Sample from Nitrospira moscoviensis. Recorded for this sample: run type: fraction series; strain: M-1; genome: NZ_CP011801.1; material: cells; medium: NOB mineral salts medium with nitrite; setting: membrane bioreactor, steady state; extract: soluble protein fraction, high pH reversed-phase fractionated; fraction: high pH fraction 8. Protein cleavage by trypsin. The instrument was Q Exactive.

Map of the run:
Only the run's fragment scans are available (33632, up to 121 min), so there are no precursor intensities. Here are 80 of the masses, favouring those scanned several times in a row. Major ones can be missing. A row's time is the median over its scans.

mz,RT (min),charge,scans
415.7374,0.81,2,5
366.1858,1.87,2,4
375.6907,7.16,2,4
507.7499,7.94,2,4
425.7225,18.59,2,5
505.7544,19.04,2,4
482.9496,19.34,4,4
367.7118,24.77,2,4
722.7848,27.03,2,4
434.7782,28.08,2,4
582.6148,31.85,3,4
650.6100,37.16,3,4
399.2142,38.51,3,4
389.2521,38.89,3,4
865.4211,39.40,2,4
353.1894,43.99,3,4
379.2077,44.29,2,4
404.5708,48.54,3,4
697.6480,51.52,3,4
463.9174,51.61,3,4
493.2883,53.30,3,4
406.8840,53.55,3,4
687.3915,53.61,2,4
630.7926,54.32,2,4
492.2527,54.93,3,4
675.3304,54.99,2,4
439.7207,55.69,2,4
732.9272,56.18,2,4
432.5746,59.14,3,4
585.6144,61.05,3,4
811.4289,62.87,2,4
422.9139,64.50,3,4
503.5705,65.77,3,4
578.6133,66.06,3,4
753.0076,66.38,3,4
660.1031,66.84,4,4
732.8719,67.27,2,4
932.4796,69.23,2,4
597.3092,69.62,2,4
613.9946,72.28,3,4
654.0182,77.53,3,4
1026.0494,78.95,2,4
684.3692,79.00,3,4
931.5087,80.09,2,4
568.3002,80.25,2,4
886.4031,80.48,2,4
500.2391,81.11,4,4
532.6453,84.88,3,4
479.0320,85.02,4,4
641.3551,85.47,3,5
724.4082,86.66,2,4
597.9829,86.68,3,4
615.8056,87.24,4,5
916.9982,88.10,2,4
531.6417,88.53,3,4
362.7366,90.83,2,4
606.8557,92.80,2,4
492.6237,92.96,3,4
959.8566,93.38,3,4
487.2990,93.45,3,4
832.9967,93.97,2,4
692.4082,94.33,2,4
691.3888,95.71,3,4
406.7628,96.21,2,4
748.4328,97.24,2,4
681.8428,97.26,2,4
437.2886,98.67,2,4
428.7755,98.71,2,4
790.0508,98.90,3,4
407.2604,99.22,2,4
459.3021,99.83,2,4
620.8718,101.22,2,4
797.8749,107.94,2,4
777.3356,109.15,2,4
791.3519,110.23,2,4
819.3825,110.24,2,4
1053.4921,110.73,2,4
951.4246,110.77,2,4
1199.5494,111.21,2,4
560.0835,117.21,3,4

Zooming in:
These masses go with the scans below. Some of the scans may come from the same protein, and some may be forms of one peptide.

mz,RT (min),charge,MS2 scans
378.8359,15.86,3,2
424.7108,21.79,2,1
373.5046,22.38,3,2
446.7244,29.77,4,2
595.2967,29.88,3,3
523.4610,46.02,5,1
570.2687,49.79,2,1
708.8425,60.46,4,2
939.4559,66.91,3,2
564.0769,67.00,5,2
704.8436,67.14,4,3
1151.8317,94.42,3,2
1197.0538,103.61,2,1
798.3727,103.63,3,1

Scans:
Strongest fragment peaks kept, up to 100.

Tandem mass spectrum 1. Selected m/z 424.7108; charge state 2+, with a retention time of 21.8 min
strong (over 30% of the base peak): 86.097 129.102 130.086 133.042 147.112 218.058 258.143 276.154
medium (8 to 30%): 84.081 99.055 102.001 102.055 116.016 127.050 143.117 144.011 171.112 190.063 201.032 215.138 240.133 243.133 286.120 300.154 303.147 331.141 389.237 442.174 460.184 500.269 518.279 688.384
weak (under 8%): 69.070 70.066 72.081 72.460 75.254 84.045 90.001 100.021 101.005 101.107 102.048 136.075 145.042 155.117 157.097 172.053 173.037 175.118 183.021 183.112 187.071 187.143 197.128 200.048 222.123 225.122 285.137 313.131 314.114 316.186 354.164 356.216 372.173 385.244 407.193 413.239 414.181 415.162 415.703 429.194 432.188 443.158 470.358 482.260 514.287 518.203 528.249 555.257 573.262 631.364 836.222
Shortlist:
1. C(cam)GIEIEK | very strong, 99%
From: Glutamine synthetase (glnA, A0A0K2G9R8)
Fragment ions: imm. E-H2O (84.045) | imm. K-NH3 (84.081) | imm. L/I (86.097) | imm. K (101.107) | imm. E (102.055) | y1-H2O (129.102) | y1-NH3 (130.086) | a1 (133.042) | int. GI-CO (143.117) | y1 (147.112) | int. GI (171.112) | a2 (190.063) | b2-H2O (200.048) | int. IE-CO (215.138) | b2 (218.058) | int. IE-H2O (225.122) | int. IE (243.133) | y2-H2O (258.143) | y2 (276.154) | int. GIE (300.154) | a3 (303.147) | b3-H2O (313.131) | y5(2+) (316.186) | b3 (331.141) | int. EIE-H2O (354.164) | int. IEI (356.216) | int. EIE (372.173) | y3 (389.237) | int. GIEI (413.239) | parent-H2O(2+) (415.703) | a4 (432.188) | b4-H2O (442.174) | b4 (460.184) | y4-H2O (500.269) | y4 (518.279) | b5-H2O (555.257) | b5 (573.262) | y5 (631.364) | y6 (688.384)

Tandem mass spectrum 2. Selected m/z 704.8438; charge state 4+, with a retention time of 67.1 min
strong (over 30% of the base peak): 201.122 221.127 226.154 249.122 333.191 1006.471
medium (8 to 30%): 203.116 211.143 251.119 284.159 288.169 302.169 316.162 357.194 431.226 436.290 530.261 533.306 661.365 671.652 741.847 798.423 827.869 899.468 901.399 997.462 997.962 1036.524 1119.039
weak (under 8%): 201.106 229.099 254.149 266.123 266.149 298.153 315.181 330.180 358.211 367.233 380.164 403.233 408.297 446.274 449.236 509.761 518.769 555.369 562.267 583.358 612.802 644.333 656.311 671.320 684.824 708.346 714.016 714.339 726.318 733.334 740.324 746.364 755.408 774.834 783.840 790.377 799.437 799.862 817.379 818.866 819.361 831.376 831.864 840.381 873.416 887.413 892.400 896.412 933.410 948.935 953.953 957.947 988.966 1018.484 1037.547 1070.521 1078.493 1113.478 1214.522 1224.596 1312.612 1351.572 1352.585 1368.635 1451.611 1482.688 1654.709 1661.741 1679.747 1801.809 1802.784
Shortlist:
1. TVTFMPKPIFGDNGSGMHTHQSIWK | very strong, 99%
From: Glutamine synthetase (glnA, A0A0K2G9R8)
Fragment ions: int. MP-CO (201.106) | b2 (201.122) | int. PI (211.143) | int. TF-CO (221.127) | int. PK (226.154) | int. MP (229.099) | int. TF (249.122) | int. HQ (266.123) | b3-H2O (284.159) | b3 (302.169) | y2-H2O (315.181) | y2-NH3 (316.162) | y2 (333.191) | int. MPK (357.194) | int. PIF (358.211) | int. TFM (380.164) | b4-H2O (431.226) | int. PKPI (436.290) | y3 (446.274) | b4 (449.236) | y8-H2O(2+) (509.761) | y8(2+) (518.769) | int. PIFGD (530.261) | y4 (533.306) | b5-H2O (562.267) | int. PKPIF (583.358) | y10(2+) (612.802) | y5-NH3 (644.333) | y11(2+) (656.311) | y5 (661.365) | y18(3+) (671.320) | y18(3+) M+1 (671.652) | y12(2+) (684.824) | y19(3+) (714.016) | y13-NH3(2+) (733.334) | y13(2+) (741.847) | y20(3+) (746.364) | y6 (798.423) | y15-H2O(2+) (818.866) | y15-NH3(2+) (819.361) | y15(2+) (827.869) | y16-H2O(2+) (892.400) | y7 (899.468) | y16(2+) (901.399) | y17-H2O(2+) (948.935) | y17(2+) (957.947) | y18-H2O(2+) (997.462) | y18-NH3(2+) (997.962) | y18(2+) (1006.471) | y8 (1036.524) | y19(2+) (1070.521) | b20(2+) (1078.493) | y20(2+) (1119.039) | y10 (1224.596) | y12 (1368.635) | y13 (1482.688) | y15 (1654.709) | y16 (1801.809)

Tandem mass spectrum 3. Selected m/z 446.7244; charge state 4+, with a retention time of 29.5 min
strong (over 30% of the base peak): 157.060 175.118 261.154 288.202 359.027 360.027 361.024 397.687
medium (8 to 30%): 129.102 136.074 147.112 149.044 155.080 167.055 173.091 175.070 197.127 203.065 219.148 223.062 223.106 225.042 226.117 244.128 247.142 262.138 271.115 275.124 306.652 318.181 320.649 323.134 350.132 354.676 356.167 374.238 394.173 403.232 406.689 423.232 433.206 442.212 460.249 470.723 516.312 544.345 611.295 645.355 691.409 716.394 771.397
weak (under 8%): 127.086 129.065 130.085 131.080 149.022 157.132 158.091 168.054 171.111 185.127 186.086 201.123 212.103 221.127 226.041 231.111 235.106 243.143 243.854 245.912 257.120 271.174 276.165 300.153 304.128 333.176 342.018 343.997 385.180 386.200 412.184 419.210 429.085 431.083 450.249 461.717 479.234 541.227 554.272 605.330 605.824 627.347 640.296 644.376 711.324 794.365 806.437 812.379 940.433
Shortlist:
1. HHHEVATAGQAEIDIR | very strong, 99%
From: Glutamine synthetase (glnA, A0A0K2G9R8)
Fragment ions: y1-NH3 (158.091) | y1 (175.118) | int. ATA-H2O (226.117) | int. ATA (244.128) | b2-H2O (257.120) | b4(2+) (271.115) | y2-NH3 (271.174) | b2 (275.124) | y2 (288.202) | int. EVA (300.153) | b5(2+) (320.649) | b6(2+) (356.167) | y3-NH3 (386.200) | b3-H2O (394.173) | b7-H2O(2+) (397.687) | y3 (403.232) | b7(2+) (406.689) | b3 (412.184) | b8-H2O(2+) (433.206) | b8(2+) (442.212) | b9-H2O(2+) (461.717) | b9(2+) (470.723) | y4 (516.312) | b4 (541.227) | y5-H2O (627.347) | b5 (640.296) | y5 (645.355) | b6 (711.324) | y6 (716.394) | b7-H2O (794.365) | b7 (812.379) | b9 (940.433)

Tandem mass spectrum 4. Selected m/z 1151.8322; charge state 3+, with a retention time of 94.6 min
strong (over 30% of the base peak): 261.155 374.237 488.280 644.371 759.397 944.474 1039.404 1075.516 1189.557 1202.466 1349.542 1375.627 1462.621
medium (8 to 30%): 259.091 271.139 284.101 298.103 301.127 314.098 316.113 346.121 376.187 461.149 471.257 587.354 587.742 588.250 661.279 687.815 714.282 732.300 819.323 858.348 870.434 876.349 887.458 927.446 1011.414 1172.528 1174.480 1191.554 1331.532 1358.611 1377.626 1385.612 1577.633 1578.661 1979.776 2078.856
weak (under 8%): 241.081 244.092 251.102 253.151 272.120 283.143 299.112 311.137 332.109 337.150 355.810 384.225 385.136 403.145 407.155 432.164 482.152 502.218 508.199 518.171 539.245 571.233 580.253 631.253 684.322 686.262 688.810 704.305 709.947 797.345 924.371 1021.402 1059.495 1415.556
Shortlist:
1. YDQTSHSGYYFIDSEEGVWNMGQDGVNLGGK | very strong, 99%
From: Glutamine synthetase (glnA, A0A0K2G9R8)
Fragment ions: int. EE-H2O (241.081) | int. DQ (244.092) | a2 (251.102) | int. EE (259.091) | y3 (261.155) | int. GVN (271.139) | int. YF-CO (283.143) | int. EEG-H2O (298.103) | int. WN (301.127) | int. YF (311.137) | int. DSE-H2O (314.098) | int. EEG (316.113) | int. DSE (332.109) | int. SEE (346.121) | y4 (374.237) | int. FID (376.187) | int. GVNL (384.225) | int. SEEG (403.145) | b3 (407.155) | int. DSEE (461.149) | y5-NH3 (471.257) | y5 (488.280) | b4 (508.199) | int. YFID (539.245) | y6 (587.354) | y7 (644.371) | b6-H2O (714.282) | b6 (732.300) | y8 (759.397) | b7 (819.323) | b8-H2O (858.348) | y9-NH3 (870.434) | b8 (876.349) | y9 (887.458) | y10-NH3 (927.446) | y10 (944.474) | a9 (1011.414) | b9-H2O (1021.402) | b9 (1039.404) | y11 (1075.516) | y12-NH3 (1172.528) | a10 (1174.480) | y12 (1189.557) | b10 (1202.466) | b11-H2O (1331.532) | b11 (1349.542) | y13-NH3 (1358.611) | y13 (1375.627) | b12 (1462.621) | b13 (1577.633) | b17 (1979.776) | b18 (2078.856)

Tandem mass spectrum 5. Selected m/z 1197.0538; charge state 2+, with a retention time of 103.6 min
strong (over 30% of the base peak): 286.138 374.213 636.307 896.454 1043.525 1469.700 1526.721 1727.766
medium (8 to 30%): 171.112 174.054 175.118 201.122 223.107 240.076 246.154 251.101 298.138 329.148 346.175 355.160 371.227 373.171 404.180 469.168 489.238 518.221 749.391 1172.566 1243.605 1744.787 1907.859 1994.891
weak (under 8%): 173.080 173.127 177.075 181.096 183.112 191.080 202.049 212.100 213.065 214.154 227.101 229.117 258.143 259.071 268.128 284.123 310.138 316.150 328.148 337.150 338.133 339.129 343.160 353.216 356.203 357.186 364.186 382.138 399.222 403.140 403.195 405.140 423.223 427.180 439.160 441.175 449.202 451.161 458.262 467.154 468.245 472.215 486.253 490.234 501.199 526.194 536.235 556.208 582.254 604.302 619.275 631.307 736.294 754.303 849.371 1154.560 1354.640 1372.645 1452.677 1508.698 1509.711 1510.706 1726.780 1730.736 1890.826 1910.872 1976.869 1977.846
Shortlist:
1. LGDISYW(diox)GPEAEFFIFDQAR | strong, 90%
From: Glutamine synthetase (glnA, A0A0K2G9R8)
Fragment ions: b2 (171.112) | int. IS-CO (173.127) | y1 (175.118) | int. IS-H2O (183.112) | int. IS (201.122) | int. SY-CO (223.107) | int. PE (227.101) | int. DI (229.117) | y2 (246.154) | int. SY (251.101) | a3 (258.143) | b3-H2O (268.128) | int. GPE (284.123) | b3 (286.138) | int. PEA (298.138) | int. DIS (316.150) | int. ISY-H2O (346.175) | int. GPEA (355.160) | y3-H2O (356.203) | y3-NH3 (357.186) | int. ISY (364.186) | a4 (371.227) | int. GDIS (373.171) | y3 (374.213) | int. YW(diox) (382.138) | b4 (399.222) | int. PEAE (427.180) | int. YW(diox)G (439.160) | int. SYW(diox)-H2O (451.161) | a5 (458.262) | b5-H2O (468.245) | int. SYW(diox) (469.168) | y4-NH3 (472.215) | b5 (486.253) | y4 (489.238) | int. SYW(diox)G (526.194) | int. ISYW(diox) (582.254) | y5-NH3 (619.275) | b6-H2O (631.307) | y5 (636.307) | y6 (749.391) | b7-H2O (849.371) | y7 (896.454) | y8 (1043.525) | y9-H2O (1154.560) | y9 (1172.566) | y10 (1243.605) | y11-H2O (1354.640) | y11 (1372.645) | y12-NH3 (1452.677) | y12 (1469.700) | y13-H2O (1508.698) | y13-H2O M+1 (1509.711) | y13-H2O M+2 (1510.706) | y13 (1526.721) | y14-H2O (1726.780) | y14-NH3 (1727.766) | y14 (1744.787) | y15-NH3 (1890.826) | y15 (1907.859) | y16-H2O (1976.869) | y16-NH3 (1977.846) | y16 (1994.891)

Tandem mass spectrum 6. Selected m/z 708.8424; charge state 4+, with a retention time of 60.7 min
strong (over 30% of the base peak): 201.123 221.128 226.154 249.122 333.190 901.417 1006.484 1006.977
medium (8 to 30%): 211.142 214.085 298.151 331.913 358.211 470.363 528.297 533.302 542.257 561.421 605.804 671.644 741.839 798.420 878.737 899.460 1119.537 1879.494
Relative to scan 2, the neutral mass is about 15.99 Da heavier. Shared peaks include scan 2's b2, y2, y4, y6, y7, y13(2+), y16(2+) and y18(2+).
Shortlist:
1. TVTFM(ox)PKPIFGDNGSGMHTHQSIWK | strong, 85%
From: Glutamine synthetase (glnA, A0A0K2G9R8)
Fragment ions: b2 (201.123) | y2 (333.190) | int. PIF (358.211) | y4 (533.302) | y13(2+) (741.839) | y6 (798.420) | y7 (899.460) | y16(2+) (901.417) | y18(2+) (1006.484) | y18(2+) M+1 (1006.977)

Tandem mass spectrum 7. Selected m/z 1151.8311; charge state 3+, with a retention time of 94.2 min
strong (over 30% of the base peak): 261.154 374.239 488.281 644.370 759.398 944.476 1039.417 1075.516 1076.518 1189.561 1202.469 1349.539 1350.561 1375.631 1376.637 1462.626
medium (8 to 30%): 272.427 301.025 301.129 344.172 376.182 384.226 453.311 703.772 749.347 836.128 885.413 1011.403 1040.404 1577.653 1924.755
The same precursor as scan 4 and at about the same time. The peaks in common include scan 4's y4, y5, y7, y8, y10, y11, y12 and y13.
Shortlist:
1. YDQTSHSGYYFIDSEEGVWNMGQDGVNLGGK | strong, 90%
From: Glutamine synthetase (glnA, A0A0K2G9R8)
Fragment ions: y3 (261.154) | int. WN (301.129) | y4 (374.239) | int. GVNL (384.226) | y5 (488.281) | y7 (644.370) | y8 (759.398) | y10 (944.476) | b9 (1039.417) | y11 (1075.516) | y11 M+1 (1076.518) | y12 (1189.561) | b10 (1202.469) | b11 (1349.539) | y13 (1375.631) | y13 M+1 (1376.637) | b12 (1462.626) | b13 (1577.653)

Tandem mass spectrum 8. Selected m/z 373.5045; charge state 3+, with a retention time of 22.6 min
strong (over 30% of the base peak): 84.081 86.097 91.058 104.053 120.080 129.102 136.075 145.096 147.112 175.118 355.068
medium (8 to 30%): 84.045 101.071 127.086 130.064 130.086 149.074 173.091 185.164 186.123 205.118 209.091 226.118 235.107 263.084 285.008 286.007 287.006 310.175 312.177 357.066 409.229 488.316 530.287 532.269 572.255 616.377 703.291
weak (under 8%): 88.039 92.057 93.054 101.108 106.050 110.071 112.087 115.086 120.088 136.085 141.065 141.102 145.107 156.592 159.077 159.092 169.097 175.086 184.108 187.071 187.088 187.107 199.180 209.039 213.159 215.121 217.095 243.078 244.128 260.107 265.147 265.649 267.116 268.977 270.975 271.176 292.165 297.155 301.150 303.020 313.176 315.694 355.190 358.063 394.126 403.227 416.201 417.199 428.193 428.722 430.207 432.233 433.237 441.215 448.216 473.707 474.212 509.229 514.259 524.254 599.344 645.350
Shortlist:
1. TADKMMMYK | very strong, 99%
From: Glutamine synthetase (glnA, A0A0K2G9R8)
Fragment ions: imm. K-NH3 (84.081) | imm. D (88.039) | imm. K (101.108) | imm. M (104.053) | y1-H2O (129.102) | y1-NH3 (130.086) | imm. Y (136.075) | a2 (145.096) | y1 (147.112) | b2 (173.091) | y2-H2O (292.165) | y2 (310.175) | int. MMM (394.126) | y6(2+) (416.201) | y3 (441.215) | y7(2+) (473.707) | y8(2+) (509.229) | y4 (572.255) | y5 (703.291)

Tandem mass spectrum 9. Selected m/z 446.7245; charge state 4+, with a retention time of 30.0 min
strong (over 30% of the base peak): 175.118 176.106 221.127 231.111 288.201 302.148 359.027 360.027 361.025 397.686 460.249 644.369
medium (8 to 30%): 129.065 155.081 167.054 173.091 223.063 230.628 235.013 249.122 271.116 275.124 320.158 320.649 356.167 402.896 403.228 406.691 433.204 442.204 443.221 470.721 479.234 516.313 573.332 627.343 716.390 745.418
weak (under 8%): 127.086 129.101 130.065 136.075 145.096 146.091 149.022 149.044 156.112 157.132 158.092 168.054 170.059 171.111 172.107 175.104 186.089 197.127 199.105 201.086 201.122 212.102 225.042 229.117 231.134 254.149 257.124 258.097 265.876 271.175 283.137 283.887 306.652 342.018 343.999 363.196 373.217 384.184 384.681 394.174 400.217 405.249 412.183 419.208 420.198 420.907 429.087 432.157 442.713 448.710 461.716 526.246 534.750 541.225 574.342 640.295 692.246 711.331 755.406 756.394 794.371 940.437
Same precursor as scan 3 and at about the same time. The peaks in common include that scan's b7(2+), b9, b9(2+), y1, y2, y3, y4 and y6.
Shortlist:
1. HHHEVATAGQAEIDIR | very strong, 99%
From: Glutamine synthetase (glnA, A0A0K2G9R8)
Fragment ions: y1-NH3 (158.092) | y1 (175.118) | int. AGQ (257.124) | b4(2+) (271.116) | y2-NH3 (271.175) | b2 (275.124) | y2 (288.201) | b5(2+) (320.649) | b6(2+) (356.167) | a3 (384.184) | b3-H2O (394.174) | b7-H2O(2+) (397.686) | y3 (403.228) | b7(2+) (406.691) | b3 (412.183) | b8-H2O(2+) (433.204) | b9-H2O(2+) (461.716) | b9(2+) (470.721) | y4 (516.313) | b10(2+) (534.750) | b4 (541.225) | y5-H2O (627.343) | b5 (640.295) | b6 (711.331) | y6 (716.390) | b7-H2O (794.371) | b9 (940.437)

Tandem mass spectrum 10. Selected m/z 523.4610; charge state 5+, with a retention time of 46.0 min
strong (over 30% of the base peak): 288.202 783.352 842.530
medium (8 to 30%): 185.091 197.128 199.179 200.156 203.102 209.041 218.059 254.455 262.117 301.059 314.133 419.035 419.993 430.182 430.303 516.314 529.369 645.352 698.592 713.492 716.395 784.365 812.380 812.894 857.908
Relative to scan 9, the neutral mass is about 829.40 Da heavier. Shared peaks include that scan's y2, y4 and y6.
Shortlist:
1. C(cam)GIEIEKHHHEVATAGQAEIDIR | weak, 60%
From: Glutamine synthetase (glnA, A0A0K2G9R8), if the peptide is right
Fragment ions: b2 (218.059) | y2 (288.202) | y4 (516.314) | y5 (645.352) | y6 (716.395) | b14-H2O(2+) (812.380)

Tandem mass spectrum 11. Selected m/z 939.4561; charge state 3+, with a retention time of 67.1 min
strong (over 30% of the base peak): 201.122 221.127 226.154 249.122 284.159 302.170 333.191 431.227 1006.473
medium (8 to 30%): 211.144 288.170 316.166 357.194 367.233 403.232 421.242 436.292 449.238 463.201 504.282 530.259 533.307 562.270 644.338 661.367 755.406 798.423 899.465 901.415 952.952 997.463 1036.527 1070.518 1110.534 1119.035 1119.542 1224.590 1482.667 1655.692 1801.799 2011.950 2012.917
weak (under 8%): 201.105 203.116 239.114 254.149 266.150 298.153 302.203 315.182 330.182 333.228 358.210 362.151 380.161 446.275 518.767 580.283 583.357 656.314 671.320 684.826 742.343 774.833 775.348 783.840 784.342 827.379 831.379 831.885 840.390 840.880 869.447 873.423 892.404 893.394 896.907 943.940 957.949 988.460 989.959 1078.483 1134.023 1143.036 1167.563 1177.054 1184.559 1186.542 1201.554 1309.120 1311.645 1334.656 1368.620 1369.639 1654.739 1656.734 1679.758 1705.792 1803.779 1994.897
Same neutral mass as scan 2, at another charge and at about the same time. Shared peaks include that scan's y13, y15, y16, y16(2+), y17(2+), y18(2+), y19(2+) and y20(2+).
Shortlist:
1. TVTFMPKPIFGDNGSGMHTHQSIWK | very strong, 99%
From: Glutamine synthetase (glnA, A0A0K2G9R8)
Fragment ions: b2 (201.122) | int. PI (211.144) | int. TF-CO (221.127) | int. PK (226.154) | int. HT (239.114) | int. TF (249.122) | b3-H2O (284.159) | b3 (302.170) | y2-H2O (315.182) | y2-NH3 (316.166) | y2 (333.191) | int. MPK (357.194) | int. PIF (358.210) | int. TFM-H2O (362.151) | int. TFM (380.161) | a4 (421.242) | b4-H2O (431.227) | int. PKPI (436.292) | y3 (446.275) | b4 (449.238) | y8(2+) (518.767) | int. PIFGD (530.259) | y4 (533.307) | b5-H2O (562.270) | b5 (580.283) | int. PKPIF (583.357) | y5-NH3 (644.338) | y11(2+) (656.314) | y5 (661.367) | y12(2+) (684.826) | y6 (798.423) | y16-H2O(2+) (892.404) | y7 (899.465) | y16(2+) (901.415) | y17(2+) (957.949) | y18-H2O(2+) (997.463) | y18(2+) (1006.473) | y8 (1036.527) | y19(2+) (1070.518) | y20-NH3(2+) (1110.534) | y20(2+) (1119.035) | y20(2+) M+1 (1119.542) | b21-NH3(2+) (1134.023) | y9 (1167.563) | b22-H2O(2+) (1177.054) | y21(2+) (1184.559) | y10 (1224.590) | b12 (1334.656) | y13 (1482.667) | y15 (1654.739) | y16 (1801.799) | y18-NH3 (1994.897) | y18 (2011.950)

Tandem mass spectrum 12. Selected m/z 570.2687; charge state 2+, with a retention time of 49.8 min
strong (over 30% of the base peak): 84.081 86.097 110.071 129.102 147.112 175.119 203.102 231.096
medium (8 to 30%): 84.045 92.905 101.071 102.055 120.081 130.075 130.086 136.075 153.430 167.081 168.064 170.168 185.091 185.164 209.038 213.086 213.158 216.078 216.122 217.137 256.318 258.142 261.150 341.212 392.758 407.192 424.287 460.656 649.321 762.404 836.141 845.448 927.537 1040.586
Shortlist:
1. TEM(ox)ILEMEK | very strong, 99%
From: Glutamine synthetase (glnA, A0A0K2G9R8)
Fragment ions: imm. E-H2O (84.045) | imm. K-NH3 (84.081) | imm. L/I (86.097) | imm. E (102.055) | y1-H2O (129.102) | y1-NH3 (130.086) | y1 (147.112) | a2 (203.102) | b2-H2O (213.086) | b2 (231.096) | y2-H2O (258.142) | y3 (407.192) | y5 (649.321) | y6 (762.404)

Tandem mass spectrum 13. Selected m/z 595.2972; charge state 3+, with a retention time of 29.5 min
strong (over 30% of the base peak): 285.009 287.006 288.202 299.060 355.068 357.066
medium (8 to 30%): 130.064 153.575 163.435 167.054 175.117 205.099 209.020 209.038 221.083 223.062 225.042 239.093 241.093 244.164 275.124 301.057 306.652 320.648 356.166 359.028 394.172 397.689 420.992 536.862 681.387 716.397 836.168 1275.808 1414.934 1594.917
The same neutral mass as scan 9, in a different charge state. Recurring here: that scan's b2, b5(2+), b6(2+), y1, y2 and y6.
Shortlist:
1. HHHEVATAGQAEIDIR | strong, 90%
From: Glutamine synthetase (glnA, A0A0K2G9R8)
Fragment ions: y1 (175.117) | b2 (275.124) | y2 (288.202) | b5(2+) (320.648) | b6(2+) (356.166) | b3-H2O (394.172) | b7-H2O(2+) (397.689) | y6 (716.397)

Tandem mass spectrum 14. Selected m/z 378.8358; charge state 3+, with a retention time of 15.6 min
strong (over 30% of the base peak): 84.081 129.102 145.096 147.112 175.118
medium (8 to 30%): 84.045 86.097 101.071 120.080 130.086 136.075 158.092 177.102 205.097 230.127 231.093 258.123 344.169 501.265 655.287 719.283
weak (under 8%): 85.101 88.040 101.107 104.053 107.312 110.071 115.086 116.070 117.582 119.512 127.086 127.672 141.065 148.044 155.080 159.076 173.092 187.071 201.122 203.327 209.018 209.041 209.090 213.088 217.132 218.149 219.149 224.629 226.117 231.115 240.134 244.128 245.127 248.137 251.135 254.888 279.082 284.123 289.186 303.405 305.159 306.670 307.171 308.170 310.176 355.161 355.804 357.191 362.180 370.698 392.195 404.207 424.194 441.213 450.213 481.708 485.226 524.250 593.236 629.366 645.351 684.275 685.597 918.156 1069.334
Relative to scan 8, the neutral mass is about 15.99 Da heavier. Shared peaks include scan 8's b2, y1, y2 and y3. Moved by the same mass, divided by the ion's charge: that scan's y5 to 719.283, y6(2+) to 424.194, y7(2+) to 481.708.
Shortlist:
1. TADKMM(ox)MYK | weak, 55%
2. TADKM(ox)MMYK | weak, 40%
Too few site-determining ions to place the modification firmly.
From: Glutamine synthetase (glnA, A0A0K2G9R8)
Fragment ions, taking the likeliest candidate: imm. K-NH3 (84.081) | imm. D (88.040) | imm. K (101.107) | imm. M (104.053) | y1-H2O (129.102) | y1-NH3 (130.086) | imm. Y (136.075) | a2 (145.096) | y1 (147.112) | b2-H2O (155.080) | b2 (173.092) | y2 (310.176) | y6-CH4SO(2+) (392.195) | y6(2+) (424.194) | y3 (441.213) | y7(2+) (481.708) | y4-CH4SO (524.250) | y5-CH4SO (655.287) | y5 (719.283)

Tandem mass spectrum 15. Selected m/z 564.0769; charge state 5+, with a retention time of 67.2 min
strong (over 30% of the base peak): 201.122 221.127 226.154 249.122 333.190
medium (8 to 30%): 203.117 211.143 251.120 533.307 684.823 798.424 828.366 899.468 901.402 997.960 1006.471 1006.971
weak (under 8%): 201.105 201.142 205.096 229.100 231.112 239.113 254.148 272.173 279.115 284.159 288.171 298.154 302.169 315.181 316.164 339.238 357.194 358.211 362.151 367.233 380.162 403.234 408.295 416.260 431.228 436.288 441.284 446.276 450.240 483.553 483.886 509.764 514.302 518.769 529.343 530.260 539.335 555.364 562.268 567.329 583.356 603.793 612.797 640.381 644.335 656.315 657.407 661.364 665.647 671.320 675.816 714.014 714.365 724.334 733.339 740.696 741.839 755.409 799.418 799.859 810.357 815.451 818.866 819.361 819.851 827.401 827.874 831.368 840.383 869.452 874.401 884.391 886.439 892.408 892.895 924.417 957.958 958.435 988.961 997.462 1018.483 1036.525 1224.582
Same neutral mass as scan 11, in a different charge state and at about the same time. Recurring here: scan 11's y7, y8, y8(2+), y10, y11(2+), y12(2+), y16(2+) and y18(2+).
Shortlist:
1. TVTFMPKPIFGDNGSGMHTHQSIWK | very strong, 99%
From: Glutamine synthetase (glnA, A0A0K2G9R8)
Fragment ions: b2 (201.122) | b3-H2O (284.159) | b3 (302.169) | y2-H2O (315.181) | y2-NH3 (316.164) | y2 (333.190) | int. KPI (339.238) | int. MPK (357.194) | int. PIF (358.211) | int. TFM-H2O (362.151) | int. TFM (380.162) | b4-H2O (431.228) | int. PKPI (436.288) | y3 (446.276) | y7(2+) (450.240) | y8-H2O(2+) (509.764) | y8(2+) (518.769) | int. PIFGD (530.260) | y4 (533.307) | b5-H2O (562.268) | int. PKPIF (583.356) | y10-H2O(2+) (603.793) | y10(2+) (612.797) | int. PKPIFG (640.381) | y5-NH3 (644.335) | y11(2+) (656.315) | y5 (661.364) | y18(3+) (671.320) | y12-H2O(2+) (675.816) | y12(2+) (684.823) | y19(3+) (714.014) | y13-NH3(2+) (733.339) | y13(2+) (741.839) | y6 (798.424) | y15-H2O(2+) (818.866) | y15-NH3(2+) (819.361) | y15(2+) (827.874) | y16-H2O(2+) (892.408) | y16-NH3(2+) (892.895) | y7 (899.468) | y16(2+) (901.402) | y18-H2O(2+) (997.462) | y18-NH3(2+) (997.960) | y18(2+) (1006.471) | y18(2+) M+1 (1006.971) | y8 (1036.525) | y10 (1224.582)

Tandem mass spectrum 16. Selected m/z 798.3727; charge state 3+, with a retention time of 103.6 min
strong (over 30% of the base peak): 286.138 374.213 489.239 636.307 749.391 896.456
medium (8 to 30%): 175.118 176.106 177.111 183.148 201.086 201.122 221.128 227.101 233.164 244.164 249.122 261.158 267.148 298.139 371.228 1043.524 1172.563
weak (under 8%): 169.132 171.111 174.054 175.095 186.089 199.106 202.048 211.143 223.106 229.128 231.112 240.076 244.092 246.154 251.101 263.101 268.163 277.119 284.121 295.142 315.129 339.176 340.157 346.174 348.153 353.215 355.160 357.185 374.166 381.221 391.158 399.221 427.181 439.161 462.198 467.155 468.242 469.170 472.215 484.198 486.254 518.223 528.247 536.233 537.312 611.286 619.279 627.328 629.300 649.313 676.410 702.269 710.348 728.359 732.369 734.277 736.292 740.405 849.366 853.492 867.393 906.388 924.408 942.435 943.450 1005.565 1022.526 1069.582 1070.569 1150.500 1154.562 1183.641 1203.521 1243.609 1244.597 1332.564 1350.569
The same neutral mass as scan 5, at another charge and at about the same time. Shared peaks include that scan's y3, y4, y5, y6, y7, y8, y9 and y10.
Shortlist:
1. LGDISYW(diox)GPEAEFFIFDQAR | strong, 90%
From: Glutamine synthetase (glnA, A0A0K2G9R8)
Fragment ions: b2 (171.111) | y1 (175.118) | int. PE-CO (199.106) | int. EA (201.086) | int. IS (201.122) | int. SY-CO (223.106) | int. PE (227.101) | y2-NH3 (229.128) | int. FI-CO (233.164) | int. DQ (244.092) | y2 (246.154) | int. EF-CO (249.122) | int. SY (251.101) | int. FI (261.158) | int. FD (263.101) | int. FF-CO (267.148) | int. EF (277.119) | int. GPE (284.121) | b3 (286.138) | int. FF (295.142) | int. PEA (298.139) | int. DQA (315.129) | int. AEF (348.153) | int. GPEA (355.160) | y3-NH3 (357.185) | a4 (371.228) | y3 (374.213) | int. FDQ (391.158) | b4 (399.221) | int. PEAE (427.181) | int. YW(diox)G (439.161) | int. FDQA (462.198) | b5-H2O (468.242) | int. SYW(diox) (469.170) | y4-NH3 (472.215) | b5 (486.254) | y4 (489.239) | y5-NH3 (619.279) | y5 (636.307) | b6 (649.313) | y6-NH3 (732.369) | y6 (749.391) | b7-H2O (849.366) | y7 (896.456) | b8-H2O (906.388) | b8 (924.408) | y8 (1043.524) | b10 (1150.500) | y9-H2O (1154.562) | y9 (1172.563) | b11-H2O (1203.521) | y10 (1243.609) | b12-H2O (1332.564) | b12 (1350.569)

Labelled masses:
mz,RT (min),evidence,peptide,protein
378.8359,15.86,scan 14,TADKMM(ox)MYK (site uncertain),glnA
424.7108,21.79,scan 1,C(cam)GIEIEK,glnA
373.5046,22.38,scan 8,TADKMMMYK,glnA
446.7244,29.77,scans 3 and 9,HHHEVATAGQAEIDIR,glnA
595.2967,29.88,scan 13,HHHEVATAGQAEIDIR,glnA
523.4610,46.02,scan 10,C(cam)GIEIEKHHHEVATAGQAEIDIR (uncertain),"glnA, if the peptide is right"
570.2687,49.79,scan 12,TEM(ox)ILEMEK,glnA
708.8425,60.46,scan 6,TVTFM(ox)PKPIFGDNGSGMHTHQSIWK,glnA
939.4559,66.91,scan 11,TVTFMPKPIFGDNGSGMHTHQSIWK,glnA
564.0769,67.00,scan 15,TVTFMPKPIFGDNGSGMHTHQSIWK,glnA
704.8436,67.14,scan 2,TVTFMPKPIFGDNGSGMHTHQSIWK,glnA
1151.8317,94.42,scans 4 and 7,YDQTSHSGYYFIDSEEGVWNMGQDGVNLGGK,glnA
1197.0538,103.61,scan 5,LGDISYW(diox)GPEAEFFIFDQAR,glnA
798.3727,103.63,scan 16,LGDISYW(diox)GPEAEFFIFDQAR,glnA

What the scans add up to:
- Scans 1, 2, 3, 4, 5, 6, 7, 8, 9, 11, 12, 13, 14, 15 and 16: 7 peptides of Glutamine synthetase (glnA, A0A0K2G9R8). These scans cover residues 121-171, 192-223, 230-238 and 251-275 of its 469 residues. Scan 10 may belong here too.